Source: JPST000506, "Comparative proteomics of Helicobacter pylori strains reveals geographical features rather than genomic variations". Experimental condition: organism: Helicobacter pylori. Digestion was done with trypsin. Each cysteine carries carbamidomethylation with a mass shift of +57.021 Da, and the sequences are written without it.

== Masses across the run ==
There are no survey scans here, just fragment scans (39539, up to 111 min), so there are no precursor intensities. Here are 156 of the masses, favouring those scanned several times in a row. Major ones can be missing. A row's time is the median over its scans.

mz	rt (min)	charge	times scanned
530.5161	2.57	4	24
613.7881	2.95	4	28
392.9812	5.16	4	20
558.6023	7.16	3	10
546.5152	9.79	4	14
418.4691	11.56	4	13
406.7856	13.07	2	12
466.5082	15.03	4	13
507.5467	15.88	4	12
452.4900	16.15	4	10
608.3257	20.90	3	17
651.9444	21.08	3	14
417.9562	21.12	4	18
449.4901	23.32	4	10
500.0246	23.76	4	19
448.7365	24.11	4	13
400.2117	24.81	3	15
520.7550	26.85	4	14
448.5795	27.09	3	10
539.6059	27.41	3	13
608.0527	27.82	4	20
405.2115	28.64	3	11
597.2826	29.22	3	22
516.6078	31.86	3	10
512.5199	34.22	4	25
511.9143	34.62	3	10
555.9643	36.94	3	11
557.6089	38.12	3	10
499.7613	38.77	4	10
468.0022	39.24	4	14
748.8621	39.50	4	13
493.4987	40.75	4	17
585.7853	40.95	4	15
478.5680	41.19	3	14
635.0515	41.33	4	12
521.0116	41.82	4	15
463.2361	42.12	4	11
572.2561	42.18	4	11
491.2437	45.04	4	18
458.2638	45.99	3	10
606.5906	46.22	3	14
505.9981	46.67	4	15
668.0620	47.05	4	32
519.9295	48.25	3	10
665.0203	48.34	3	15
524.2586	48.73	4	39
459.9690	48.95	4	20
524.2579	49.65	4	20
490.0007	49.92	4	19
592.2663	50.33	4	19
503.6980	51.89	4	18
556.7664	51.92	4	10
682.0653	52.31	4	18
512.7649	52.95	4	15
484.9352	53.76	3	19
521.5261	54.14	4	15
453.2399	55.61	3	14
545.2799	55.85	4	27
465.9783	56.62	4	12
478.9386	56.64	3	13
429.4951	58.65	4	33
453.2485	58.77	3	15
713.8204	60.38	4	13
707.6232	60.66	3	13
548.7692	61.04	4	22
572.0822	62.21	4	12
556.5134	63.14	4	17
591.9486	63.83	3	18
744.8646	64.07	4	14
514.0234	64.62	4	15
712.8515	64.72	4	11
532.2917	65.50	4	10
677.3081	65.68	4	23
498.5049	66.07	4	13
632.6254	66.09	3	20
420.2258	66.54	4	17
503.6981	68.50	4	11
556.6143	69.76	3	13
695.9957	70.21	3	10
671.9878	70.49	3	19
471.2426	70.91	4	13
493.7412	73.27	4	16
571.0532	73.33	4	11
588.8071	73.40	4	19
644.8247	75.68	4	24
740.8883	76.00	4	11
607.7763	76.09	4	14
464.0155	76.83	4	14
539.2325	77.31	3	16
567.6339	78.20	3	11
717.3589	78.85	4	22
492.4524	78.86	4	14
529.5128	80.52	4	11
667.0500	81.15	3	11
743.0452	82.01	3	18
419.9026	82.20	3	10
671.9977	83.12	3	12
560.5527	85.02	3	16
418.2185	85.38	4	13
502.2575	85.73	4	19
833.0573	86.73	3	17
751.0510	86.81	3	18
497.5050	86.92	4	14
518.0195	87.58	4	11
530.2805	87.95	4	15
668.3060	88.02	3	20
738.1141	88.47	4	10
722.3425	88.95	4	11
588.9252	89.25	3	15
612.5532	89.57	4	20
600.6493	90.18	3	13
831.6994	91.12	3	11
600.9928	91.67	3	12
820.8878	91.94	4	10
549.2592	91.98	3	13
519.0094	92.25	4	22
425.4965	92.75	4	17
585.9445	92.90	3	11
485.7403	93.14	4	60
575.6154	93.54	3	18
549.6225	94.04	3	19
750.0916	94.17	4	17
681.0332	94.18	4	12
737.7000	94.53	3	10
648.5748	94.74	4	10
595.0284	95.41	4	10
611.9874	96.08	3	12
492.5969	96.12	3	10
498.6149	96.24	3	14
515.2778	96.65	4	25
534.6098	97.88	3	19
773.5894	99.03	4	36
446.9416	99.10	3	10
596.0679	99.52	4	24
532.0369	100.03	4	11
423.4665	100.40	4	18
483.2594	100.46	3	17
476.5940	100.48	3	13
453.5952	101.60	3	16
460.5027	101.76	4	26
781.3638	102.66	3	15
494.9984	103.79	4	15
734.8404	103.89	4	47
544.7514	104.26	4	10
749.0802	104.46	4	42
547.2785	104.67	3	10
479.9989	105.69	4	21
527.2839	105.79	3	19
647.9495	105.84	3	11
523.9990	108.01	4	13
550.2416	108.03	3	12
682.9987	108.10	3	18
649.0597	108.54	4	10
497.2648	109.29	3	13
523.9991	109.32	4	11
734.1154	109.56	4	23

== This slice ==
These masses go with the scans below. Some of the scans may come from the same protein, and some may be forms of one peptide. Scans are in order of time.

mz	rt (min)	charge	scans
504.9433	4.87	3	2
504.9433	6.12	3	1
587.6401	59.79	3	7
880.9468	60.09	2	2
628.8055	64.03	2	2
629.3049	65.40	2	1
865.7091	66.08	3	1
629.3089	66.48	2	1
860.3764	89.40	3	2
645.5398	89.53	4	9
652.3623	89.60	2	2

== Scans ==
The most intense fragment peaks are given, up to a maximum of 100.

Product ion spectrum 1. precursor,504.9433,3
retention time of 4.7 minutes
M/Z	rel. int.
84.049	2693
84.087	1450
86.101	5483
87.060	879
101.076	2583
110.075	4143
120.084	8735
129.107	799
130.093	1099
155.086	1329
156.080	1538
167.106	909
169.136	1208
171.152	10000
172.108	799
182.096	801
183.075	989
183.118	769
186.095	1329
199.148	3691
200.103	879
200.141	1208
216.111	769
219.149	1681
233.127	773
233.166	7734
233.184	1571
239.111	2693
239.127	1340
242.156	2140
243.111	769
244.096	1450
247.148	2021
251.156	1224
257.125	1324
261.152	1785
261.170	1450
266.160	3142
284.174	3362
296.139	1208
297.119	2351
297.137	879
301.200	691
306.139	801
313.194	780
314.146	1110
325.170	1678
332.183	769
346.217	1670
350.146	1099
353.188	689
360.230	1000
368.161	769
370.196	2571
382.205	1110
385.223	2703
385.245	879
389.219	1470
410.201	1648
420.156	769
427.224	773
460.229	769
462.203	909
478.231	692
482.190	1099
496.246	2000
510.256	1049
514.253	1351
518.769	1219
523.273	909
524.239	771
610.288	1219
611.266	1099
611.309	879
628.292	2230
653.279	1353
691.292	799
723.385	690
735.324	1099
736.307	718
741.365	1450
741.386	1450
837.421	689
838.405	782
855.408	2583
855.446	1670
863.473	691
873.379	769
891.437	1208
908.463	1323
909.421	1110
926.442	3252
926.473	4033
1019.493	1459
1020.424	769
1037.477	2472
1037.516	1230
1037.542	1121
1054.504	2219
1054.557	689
Interpretation: VVFIQANLNETHK (99%)
From: UDP-glucose 4-epimerase (BB451_04870, A0AB73QI52)
Annotated peaks: {"110.075": "H immonium", "120.084": "F immonium", "171.152": "a2", "199.148": "b2", "266.160": "y2-H2O", "284.174": "y2", "306.139": "y5-NH3++", "313.194": "internal IQA", "314.146": "internal QAN", "346.217": "b3", "350.146": "internal ETH-H2O", "360.230": "internal VFI", "368.161": "internal ETH", "385.223": "y3", "389.219": "internal FIQ", "496.246": "y4-H2O", "514.253": "y4", "518.769": "y9-H2O++", "610.288": "y5-H2O", "611.266": "y5-NH3", "628.292": "y5", "723.385": "y6-H2O", "741.386": "y6", "837.421": "y7-H2O", "838.405": "y7-NH3", "855.446": "y7", "908.463": "y8-H2O", "909.421": "y8-NH3", "926.473": "y8", "1037.516": "y9-NH3", "1054.504": "y9"}

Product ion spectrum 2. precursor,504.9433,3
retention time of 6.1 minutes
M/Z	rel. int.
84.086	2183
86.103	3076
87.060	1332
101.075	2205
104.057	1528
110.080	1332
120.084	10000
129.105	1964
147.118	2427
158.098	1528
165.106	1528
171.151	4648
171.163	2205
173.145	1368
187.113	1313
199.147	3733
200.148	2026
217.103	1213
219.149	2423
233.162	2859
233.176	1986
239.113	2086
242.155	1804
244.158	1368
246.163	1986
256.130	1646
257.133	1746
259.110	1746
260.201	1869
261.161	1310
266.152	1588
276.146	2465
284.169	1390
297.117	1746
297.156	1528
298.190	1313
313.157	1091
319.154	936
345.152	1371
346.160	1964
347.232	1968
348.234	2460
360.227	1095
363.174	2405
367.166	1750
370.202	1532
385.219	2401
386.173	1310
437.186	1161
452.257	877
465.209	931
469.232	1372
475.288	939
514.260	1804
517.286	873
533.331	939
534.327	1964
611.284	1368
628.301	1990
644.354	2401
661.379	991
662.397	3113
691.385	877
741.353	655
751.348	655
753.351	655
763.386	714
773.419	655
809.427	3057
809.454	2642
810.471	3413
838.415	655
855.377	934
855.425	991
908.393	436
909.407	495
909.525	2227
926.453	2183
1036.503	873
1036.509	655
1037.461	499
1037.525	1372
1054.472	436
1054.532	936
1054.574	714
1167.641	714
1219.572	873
The same precursor as scan 1. The peaks in common include scan 1's b2, y2, y3, y4, y5 and y8.
Interpretation: VVFIQANLNETHK (99%)
From: UDP-glucose 4-epimerase (BB451_04870, A0AB73QI52)
Annotated peaks: {"129.105": "y1-H2O", "147.118": "y1", "171.151": "a2", "199.147": "b2", "284.169": "y2", "385.219": "y3", "514.260": "y4", "611.284": "y5-NH3", "628.301": "y5", "838.415": "y7-NH3", "855.425": "y7", "909.407": "y8-NH3", "926.453": "y8", "1036.509": "y9-H2O", "1037.525": "y9-NH3", "1054.532": "y9", "1167.641": "y10"}

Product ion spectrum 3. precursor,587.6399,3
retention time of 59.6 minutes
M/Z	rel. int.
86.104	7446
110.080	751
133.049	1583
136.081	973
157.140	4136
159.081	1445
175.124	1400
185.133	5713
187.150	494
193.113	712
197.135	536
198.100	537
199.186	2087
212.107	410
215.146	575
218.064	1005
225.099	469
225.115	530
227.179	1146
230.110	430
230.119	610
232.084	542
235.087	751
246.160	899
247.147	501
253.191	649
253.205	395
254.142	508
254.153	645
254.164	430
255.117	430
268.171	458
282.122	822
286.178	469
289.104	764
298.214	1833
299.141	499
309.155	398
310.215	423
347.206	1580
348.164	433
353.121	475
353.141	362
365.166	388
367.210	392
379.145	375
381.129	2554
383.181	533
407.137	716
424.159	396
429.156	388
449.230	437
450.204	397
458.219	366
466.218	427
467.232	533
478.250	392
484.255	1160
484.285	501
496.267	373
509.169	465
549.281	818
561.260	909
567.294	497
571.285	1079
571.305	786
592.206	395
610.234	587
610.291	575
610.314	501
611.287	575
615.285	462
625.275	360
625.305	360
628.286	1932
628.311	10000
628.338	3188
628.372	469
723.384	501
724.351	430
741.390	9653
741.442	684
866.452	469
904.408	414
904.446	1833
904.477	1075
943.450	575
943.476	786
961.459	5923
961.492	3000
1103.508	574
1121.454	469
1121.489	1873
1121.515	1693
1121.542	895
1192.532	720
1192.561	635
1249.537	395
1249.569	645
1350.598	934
Interpretation: ALLLTGACGYIGSHTAR (99%)
From: a variant or close relative of UDP-glucose 4-epimerase (BB451_04870, A0AB73QI52)
Annotated peaks: {"175.124": "y1", "185.133": "b2", "212.107": "internal TGA-H2O", "218.064": "internal CG", "225.099": "internal SH", "227.179": "internal LL", "230.110": "internal TGA", "246.160": "y2", "282.122": "internal GSH", "298.214": "b3", "347.206": "y3", "381.129": "internal CGY", "467.232": "y4-NH3", "484.255": "y4", "561.260": "y10++", "571.285": "y5", "610.314": "y6-H2O", "611.287": "y6-NH3", "625.305": "y12++", "628.311": "y6", "723.384": "y7-H2O", "724.351": "y7-NH3", "741.390": "y7", "904.477": "y8", "943.476": "y9-H2O", "961.492": "y9", "1103.508": "y10-H2O", "1121.515": "y10", "1192.561": "y11", "1249.569": "y12", "1350.598": "y13"}

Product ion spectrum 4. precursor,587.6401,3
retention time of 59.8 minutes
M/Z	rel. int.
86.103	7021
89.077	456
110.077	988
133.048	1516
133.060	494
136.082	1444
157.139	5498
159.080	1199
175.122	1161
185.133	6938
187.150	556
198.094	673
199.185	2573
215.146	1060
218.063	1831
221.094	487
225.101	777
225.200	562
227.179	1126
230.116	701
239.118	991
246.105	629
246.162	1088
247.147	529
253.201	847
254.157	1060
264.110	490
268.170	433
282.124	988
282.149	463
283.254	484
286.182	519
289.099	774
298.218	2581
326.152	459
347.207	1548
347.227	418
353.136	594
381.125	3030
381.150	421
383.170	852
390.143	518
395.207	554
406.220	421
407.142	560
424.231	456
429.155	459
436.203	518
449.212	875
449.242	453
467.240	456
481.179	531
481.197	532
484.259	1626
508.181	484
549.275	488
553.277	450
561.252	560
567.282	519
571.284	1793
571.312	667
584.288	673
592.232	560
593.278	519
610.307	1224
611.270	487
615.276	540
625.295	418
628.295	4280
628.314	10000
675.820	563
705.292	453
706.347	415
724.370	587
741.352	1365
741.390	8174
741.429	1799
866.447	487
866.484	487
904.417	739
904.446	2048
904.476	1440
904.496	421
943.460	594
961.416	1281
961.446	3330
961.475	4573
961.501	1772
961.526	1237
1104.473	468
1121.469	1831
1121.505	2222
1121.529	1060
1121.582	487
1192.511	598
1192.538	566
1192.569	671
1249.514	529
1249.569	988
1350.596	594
The same precursor as scan 3 and at about the same time. The peaks in common include scan 3's y8, y9, y10, y10++, y11, y12, y12++ and y13.
Interpretation: ALLLTGACGYIGSHTAR (99%)
From: a variant or close relative of UDP-glucose 4-epimerase (BB451_04870, A0AB73QI52)
Annotated peaks: {"157.139": "a2", "175.122": "y1", "185.133": "b2", "218.063": "internal CG", "221.094": "internal GY", "225.101": "internal SH", "227.179": "internal LL", "230.116": "internal TGA", "239.118": "internal HT", "246.162": "y2", "289.099": "internal GAC", "298.218": "b3", "347.207": "y3", "381.125": "internal CGY", "383.170": "internal GSHT", "390.143": "internal TGAC", "395.207": "internal IGSH", "467.240": "y4-NH3", "484.259": "y4", "553.277": "y5-H2O", "561.252": "y10++", "571.284": "y5", "610.307": "y6-H2O", "611.270": "y6-NH3", "625.295": "y12++", "628.314": "y6", "675.820": "y13++", "724.370": "y7-NH3", "741.390": "y7", "904.476": "y8", "943.460": "y9-H2O", "961.475": "y9", "1104.473": "y10-NH3", "1121.505": "y10", "1192.538": "y11", "1249.569": "y12", "1350.596": "y13"}

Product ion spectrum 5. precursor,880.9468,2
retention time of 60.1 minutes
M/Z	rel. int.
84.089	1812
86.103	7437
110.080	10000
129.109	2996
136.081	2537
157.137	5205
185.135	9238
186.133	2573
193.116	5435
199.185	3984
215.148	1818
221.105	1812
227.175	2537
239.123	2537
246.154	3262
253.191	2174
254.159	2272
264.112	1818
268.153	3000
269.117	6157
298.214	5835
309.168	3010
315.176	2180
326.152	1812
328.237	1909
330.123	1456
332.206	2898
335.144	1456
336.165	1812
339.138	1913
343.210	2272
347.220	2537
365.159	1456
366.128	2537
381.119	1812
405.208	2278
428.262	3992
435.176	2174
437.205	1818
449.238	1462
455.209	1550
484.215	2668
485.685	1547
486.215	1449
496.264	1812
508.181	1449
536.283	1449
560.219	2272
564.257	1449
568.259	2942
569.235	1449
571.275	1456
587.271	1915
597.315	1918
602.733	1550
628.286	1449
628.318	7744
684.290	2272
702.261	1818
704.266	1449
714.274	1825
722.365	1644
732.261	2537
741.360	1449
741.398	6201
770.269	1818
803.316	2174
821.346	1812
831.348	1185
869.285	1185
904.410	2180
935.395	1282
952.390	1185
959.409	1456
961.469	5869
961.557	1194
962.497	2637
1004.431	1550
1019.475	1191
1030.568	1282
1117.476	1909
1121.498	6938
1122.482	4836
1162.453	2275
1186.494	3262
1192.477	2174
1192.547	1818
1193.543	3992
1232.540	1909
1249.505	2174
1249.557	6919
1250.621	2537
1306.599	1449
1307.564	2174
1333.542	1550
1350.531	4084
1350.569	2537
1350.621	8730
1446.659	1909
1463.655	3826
The same neutral mass as scan 3, at another charge. The peaks in common include scan 3's y2, y5, y6, y7, y10, y11, y12 and y13.
Interpretation: ALLLTGACGYIGSHTAR (99%)
From: a variant or close relative of UDP-glucose 4-epimerase (BB451_04870, A0AB73QI52)
Annotated peaks: {"129.109": "R immonium", "157.137": "a2", "185.135": "b2", "246.154": "y2", "298.214": "b3", "381.119": "internal CGY", "571.275": "y5", "628.318": "y6", "741.398": "y7", "961.469": "y9", "1121.498": "y10", "1192.547": "y11", "1232.540": "y12-NH3", "1249.557": "y12", "1333.542": "y13-NH3", "1350.621": "y13", "1446.659": "y14-NH3", "1463.655": "y14"}

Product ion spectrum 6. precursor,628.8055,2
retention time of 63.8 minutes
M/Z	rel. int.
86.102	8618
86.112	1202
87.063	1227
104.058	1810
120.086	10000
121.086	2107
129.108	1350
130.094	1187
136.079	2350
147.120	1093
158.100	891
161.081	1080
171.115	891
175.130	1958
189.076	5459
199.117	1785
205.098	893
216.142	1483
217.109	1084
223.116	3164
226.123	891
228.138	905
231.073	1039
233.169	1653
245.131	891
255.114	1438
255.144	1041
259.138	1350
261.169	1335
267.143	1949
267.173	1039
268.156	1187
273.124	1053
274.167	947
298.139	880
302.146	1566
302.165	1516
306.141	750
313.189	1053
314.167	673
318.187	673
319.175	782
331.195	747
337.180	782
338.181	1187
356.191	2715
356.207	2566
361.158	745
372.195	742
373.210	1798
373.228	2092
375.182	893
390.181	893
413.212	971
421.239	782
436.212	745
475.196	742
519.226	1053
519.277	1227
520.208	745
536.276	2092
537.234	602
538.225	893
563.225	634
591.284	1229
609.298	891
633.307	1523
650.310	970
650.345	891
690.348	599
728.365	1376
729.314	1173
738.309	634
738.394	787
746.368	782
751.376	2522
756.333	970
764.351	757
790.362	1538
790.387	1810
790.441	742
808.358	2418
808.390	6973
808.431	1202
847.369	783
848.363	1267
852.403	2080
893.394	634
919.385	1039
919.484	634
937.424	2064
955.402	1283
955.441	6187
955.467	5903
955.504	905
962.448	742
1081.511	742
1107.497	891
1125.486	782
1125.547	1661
Interpretation: MGIFGTNYPTR (99%)
From: UDP-glucose 4-epimerase (BB451_04870, A0AB73QI52)
Annotated peaks: {"189.076": "b2", "259.138": "y2-NH3", "274.167": "a3", "302.146": "b3", "306.141": "internal FGT", "356.191": "y3-NH3", "373.228": "y3", "519.277": "y4-NH3", "536.276": "y4", "633.307": "y5-NH3", "650.310": "y5", "751.376": "y6", "790.387": "y7-H2O", "808.390": "y7", "937.424": "y8-H2O", "955.467": "y8", "1125.547": "y10"}

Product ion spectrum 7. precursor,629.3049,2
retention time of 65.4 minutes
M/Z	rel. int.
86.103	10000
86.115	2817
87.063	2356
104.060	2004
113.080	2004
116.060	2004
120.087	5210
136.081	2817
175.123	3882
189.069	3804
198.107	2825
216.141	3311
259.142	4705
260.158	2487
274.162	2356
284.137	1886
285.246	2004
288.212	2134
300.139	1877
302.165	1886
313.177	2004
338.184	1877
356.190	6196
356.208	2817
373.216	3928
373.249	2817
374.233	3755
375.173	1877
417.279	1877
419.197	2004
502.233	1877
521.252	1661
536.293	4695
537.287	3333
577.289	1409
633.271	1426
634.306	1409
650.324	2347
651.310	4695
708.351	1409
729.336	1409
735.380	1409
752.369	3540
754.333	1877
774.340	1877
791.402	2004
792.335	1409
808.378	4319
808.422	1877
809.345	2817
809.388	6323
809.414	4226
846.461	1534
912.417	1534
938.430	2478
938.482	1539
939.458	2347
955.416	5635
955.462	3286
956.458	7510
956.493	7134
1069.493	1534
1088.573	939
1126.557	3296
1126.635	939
Interpretation: MGIFGTDYPTR (99%)
From: UDP-glucose 4-epimerase (BB451_04870, A0AB73QI52) (or a close relative)
Annotated peaks: {"175.123": "y1", "189.069": "b2", "259.142": "y2-NH3", "274.162": "a3", "284.137": "b3-H2O", "302.165": "b3", "356.190": "y3-NH3", "373.216": "y3", "536.293": "y4", "537.287": "y4 iso1", "634.306": "y5-NH3", "651.310": "y5", "752.369": "y6", "791.402": "y7-H2O", "792.335": "y7-NH3", "809.388": "y7", "938.430": "y8-H2O", "939.458": "y8-NH3", "956.458": "y8", "1069.493": "y9", "1126.557": "y10"}

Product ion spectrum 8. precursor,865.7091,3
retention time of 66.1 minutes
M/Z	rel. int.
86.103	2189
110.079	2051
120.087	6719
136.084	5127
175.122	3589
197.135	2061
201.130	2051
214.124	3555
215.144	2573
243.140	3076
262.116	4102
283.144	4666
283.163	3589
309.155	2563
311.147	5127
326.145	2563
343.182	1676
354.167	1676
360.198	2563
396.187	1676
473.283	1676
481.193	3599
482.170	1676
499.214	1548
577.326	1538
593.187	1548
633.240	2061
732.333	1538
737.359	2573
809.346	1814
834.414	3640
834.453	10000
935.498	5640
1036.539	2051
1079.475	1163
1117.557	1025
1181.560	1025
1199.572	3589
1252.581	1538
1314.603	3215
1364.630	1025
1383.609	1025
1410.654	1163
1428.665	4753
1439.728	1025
Interpretation: YFNVAGACM[Oxidation]HNDYTTPYTLGQR (90%)
From: UDP-glucose 4-epimerase (BB451_04870, A0AB73QI52)
Annotated peaks: {"175.122": "y1", "262.116": "internal FN", "283.144": "a2", "311.147": "b2", "343.182": "y3-NH3", "360.198": "y3", "473.283": "y4", "481.193": "internal DYTT", "834.453": "y7", "935.498": "y8", "1036.539": "y9", "1181.560": "y10-H2O", "1199.572": "y10", "1314.603": "y11", "1410.654": "y12-H2O", "1428.665": "y12"}

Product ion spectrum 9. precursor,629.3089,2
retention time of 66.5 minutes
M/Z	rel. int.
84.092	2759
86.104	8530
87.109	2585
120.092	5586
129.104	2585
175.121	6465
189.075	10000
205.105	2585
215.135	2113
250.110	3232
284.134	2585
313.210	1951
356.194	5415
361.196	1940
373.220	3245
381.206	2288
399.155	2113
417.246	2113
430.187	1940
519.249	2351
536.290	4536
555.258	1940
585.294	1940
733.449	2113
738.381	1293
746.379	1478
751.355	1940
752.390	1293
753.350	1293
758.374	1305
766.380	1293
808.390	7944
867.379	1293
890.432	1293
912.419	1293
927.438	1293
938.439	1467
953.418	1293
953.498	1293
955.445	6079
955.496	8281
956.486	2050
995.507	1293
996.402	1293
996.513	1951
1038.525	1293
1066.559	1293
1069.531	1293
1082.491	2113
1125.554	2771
Interpretation: MGIFGTNYPTR selected as M+1 (90%)
From: UDP-glucose 4-epimerase (BB451_04870, A0AB73QI52)
Annotated peaks: {"175.121": "y1", "189.075": "b2", "284.134": "b3-H2O", "356.194": "y3-NH3", "373.220": "y3", "519.249": "y4-NH3", "536.290": "y4", "751.355": "y6", "808.390": "y7", "867.379": "b8-NH3", "938.439": "y8-NH3", "955.445": "y8", "1082.491": "b10", "1125.554": "y10"}

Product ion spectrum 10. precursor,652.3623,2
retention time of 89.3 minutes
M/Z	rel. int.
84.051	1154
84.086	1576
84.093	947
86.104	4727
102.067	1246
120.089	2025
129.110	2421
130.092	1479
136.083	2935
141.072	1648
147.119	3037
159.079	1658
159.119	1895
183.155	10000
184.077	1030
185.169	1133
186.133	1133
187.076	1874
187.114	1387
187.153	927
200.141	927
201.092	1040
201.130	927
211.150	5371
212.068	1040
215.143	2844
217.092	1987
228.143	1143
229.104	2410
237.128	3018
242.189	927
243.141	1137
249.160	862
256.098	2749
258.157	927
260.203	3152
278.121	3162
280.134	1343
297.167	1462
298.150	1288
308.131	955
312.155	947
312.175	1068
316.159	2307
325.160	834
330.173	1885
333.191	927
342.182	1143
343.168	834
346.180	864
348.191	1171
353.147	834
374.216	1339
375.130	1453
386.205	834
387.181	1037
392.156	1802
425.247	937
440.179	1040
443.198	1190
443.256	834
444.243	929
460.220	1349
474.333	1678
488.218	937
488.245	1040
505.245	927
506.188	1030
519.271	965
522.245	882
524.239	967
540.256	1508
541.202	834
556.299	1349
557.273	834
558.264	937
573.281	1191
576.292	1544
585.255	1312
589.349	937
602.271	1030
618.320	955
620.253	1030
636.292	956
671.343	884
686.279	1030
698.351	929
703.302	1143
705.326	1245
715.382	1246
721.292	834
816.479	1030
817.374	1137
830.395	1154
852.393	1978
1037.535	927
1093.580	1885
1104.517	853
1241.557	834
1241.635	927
Interpretation: PLYNNLDTIIK (99%)
From: UDP-glucose 4-epimerase (BB451_04870, A0AB73QI52)
Annotated peaks: {"183.155": "a2", "211.150": "b2", "242.189": "y2-H2O", "260.203": "y2", "374.216": "b3", "392.156": "internal YNN", "474.333": "y4", "488.245": "b4", "505.245": "internal LYNN", "585.255": "b5-NH3", "589.349": "y5", "602.271": "b5", "698.351": "b6-NH3", "715.382": "b6", "816.479": "y7", "830.395": "b7", "1093.580": "y9"}

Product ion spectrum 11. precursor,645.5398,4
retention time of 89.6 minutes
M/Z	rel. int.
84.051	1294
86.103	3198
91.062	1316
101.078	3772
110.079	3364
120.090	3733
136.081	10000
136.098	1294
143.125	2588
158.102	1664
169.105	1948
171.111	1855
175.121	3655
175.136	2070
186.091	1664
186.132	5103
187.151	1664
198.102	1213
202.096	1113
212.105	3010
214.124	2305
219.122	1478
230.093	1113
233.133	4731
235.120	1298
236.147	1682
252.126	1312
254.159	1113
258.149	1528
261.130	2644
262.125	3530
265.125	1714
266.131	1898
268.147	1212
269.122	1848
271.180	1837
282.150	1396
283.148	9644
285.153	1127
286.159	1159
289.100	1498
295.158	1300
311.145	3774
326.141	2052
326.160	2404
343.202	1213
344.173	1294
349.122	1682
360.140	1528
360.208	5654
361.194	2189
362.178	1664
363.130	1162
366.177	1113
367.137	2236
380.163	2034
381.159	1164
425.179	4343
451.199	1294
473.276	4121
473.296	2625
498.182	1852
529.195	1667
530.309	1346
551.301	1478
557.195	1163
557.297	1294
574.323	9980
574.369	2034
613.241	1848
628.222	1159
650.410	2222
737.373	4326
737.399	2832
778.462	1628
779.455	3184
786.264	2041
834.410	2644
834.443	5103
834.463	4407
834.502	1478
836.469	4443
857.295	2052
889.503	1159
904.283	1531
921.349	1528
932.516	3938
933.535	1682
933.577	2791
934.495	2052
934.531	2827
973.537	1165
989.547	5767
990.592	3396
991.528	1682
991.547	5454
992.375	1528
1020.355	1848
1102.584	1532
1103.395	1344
Compared with scan 8, this peptide measures about 15.98 Da lighter. Recurring here: scan 8's b2, y1, y4 and y7.
Interpretation: YFNVAGACMHNDYTTPYTLGQR (90%)
From: UDP-glucose 4-epimerase (BB451_04870, A0AB73QI52)
Annotated peaks: {"136.081": "a1", "175.121": "y1", "283.148": "a2", "285.153": "internal NVA", "286.159": "y2-NH3", "289.100": "internal GAC", "311.145": "b2", "360.208": "y3", "361.194": "internal FNV", "367.137": "internal HND", "425.179": "b3", "473.276": "y4", "498.182": "internal MHND", "557.297": "y5-NH3", "574.323": "y5", "737.399": "y6", "834.443": "y7"}

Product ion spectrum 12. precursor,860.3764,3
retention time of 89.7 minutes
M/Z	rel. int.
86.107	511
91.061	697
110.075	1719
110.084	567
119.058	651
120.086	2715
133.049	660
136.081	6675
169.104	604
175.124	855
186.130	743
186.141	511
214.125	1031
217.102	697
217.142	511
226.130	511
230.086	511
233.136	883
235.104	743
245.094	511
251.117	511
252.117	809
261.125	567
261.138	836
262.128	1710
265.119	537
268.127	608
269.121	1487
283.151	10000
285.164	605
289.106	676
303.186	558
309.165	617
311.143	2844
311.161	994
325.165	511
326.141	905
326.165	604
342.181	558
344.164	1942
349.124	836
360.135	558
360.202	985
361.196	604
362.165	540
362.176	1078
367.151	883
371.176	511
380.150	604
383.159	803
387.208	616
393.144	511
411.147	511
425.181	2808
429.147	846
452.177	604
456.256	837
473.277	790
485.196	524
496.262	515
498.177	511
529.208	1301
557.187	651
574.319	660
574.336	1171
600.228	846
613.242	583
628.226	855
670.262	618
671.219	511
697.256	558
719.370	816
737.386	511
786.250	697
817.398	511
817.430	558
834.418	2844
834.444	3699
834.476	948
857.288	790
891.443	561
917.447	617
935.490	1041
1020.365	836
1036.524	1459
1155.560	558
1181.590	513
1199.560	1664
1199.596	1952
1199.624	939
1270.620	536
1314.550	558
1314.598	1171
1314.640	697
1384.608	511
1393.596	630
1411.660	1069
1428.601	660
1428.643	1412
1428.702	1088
The same neutral mass as scan 11, in a different charge state and at about the same time. The peaks in common include that scan's b2, b3, y1, y3, y4, y5, y6 and y7.
Interpretation: YFNVAGACMHNDYTTPYTLGQR (99%)
From: UDP-glucose 4-epimerase (BB451_04870, A0AB73QI52)
Annotated peaks: {"175.124": "y1", "283.151": "a2", "285.164": "y2-H2O", "303.186": "y2", "311.143": "b2", "342.181": "internal NVAG", "344.164": "internal TPY-H2O", "360.135": "internal AGAC", "360.202": "y3", "362.176": "internal TPY", "380.150": "internal DYT", "393.144": "internal NDY", "425.181": "b3", "456.256": "y4-NH3", "473.277": "y4", "498.177": "internal MHND", "574.336": "y5", "719.370": "y6-H2O", "737.386": "y6", "817.430": "y7-NH3", "834.444": "y7", "917.447": "y8-H2O", "935.490": "y8", "1036.524": "y9", "1181.590": "y10-H2O", "1199.560": "y21-H2O++", "1199.596": "y10", "1314.640": "y11", "1411.660": "y12-NH3", "1428.702": "y12"}

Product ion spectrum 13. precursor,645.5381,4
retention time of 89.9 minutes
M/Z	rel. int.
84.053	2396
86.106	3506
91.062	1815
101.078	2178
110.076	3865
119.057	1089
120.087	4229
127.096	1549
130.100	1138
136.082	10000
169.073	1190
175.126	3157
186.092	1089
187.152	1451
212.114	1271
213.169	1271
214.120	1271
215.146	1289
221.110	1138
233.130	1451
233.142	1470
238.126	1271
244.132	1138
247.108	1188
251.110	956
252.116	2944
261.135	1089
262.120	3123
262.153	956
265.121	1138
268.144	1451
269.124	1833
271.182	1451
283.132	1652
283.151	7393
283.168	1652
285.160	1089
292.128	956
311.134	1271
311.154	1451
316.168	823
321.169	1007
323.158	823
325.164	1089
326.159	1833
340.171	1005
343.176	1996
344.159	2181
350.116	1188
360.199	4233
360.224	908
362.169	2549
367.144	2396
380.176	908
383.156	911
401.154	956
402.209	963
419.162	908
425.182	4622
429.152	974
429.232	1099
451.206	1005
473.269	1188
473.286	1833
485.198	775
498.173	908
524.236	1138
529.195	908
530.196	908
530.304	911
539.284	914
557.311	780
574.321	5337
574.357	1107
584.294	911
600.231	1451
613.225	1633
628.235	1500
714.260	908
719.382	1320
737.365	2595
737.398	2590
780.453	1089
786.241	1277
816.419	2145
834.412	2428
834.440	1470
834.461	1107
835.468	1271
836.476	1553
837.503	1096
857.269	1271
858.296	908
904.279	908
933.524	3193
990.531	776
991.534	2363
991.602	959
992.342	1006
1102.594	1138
Same precursor as scan 11 and at about the same time. Shared peaks include scan 11's b3, y3, y4, y5, y6 and y7.
Interpretation: YFNVAGACMHNDYTTPYTLGQR (90%)
From: UDP-glucose 4-epimerase (BB451_04870, A0AB73QI52)
Annotated peaks: {"283.151": "a2", "311.134": "b2", "343.176": "y3-NH3", "344.159": "internal TPY-H2O", "360.199": "y3", "362.169": "internal TPY", "425.182": "b3", "473.286": "y4", "498.173": "internal MHND", "524.236": "b4", "530.196": "internal HNDY", "557.311": "y5-NH3", "574.321": "y5", "719.382": "y6-H2O", "737.398": "y6", "816.419": "y7-H2O", "834.440": "y7"}

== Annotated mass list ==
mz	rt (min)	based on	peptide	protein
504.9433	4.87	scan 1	VVFIQANLNETHK	UDP-glucose 4-epimerase (A0AB73QI52)
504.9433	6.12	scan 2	VVFIQANLNETHK	UDP-glucose 4-epimerase (A0AB73QI52)
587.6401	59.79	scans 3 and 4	ALLLTGACGYIGSHTAR	a variant or close relative of UDP-glucose 4-epimerase (A0AB73QI52)
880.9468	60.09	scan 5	ALLLTGACGYIGSHTAR	a variant or close relative of UDP-glucose 4-epimerase (A0AB73QI52)
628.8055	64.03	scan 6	MGIFGTNYPTR	UDP-glucose 4-epimerase (A0AB73QI52)
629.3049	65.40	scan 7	MGIFGTDYPTR	UDP-glucose 4-epimerase (A0AB73QI52) (or a close relative)
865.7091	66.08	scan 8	YFNVAGACM[Oxidation]HNDYTTPYTLGQR	UDP-glucose 4-epimerase (A0AB73QI52)
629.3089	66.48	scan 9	MGIFGTNYPTR selected as M+1	UDP-glucose 4-epimerase (A0AB73QI52)
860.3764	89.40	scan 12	YFNVAGACMHNDYTTPYTLGQR	UDP-glucose 4-epimerase (A0AB73QI52)
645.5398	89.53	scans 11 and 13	YFNVAGACMHNDYTTPYTLGQR	UDP-glucose 4-epimerase (A0AB73QI52)
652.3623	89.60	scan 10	PLYNNLDTIIK	UDP-glucose 4-epimerase (A0AB73QI52)

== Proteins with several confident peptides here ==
- Scans 1, 2, 3, 4, 5, 6, 7, 8, 9, 10, 11, 12 and 13: 6 peptides of UDP-glucose 4-epimerase (BB451_04870, A0AB73QI52) or of its close relatives.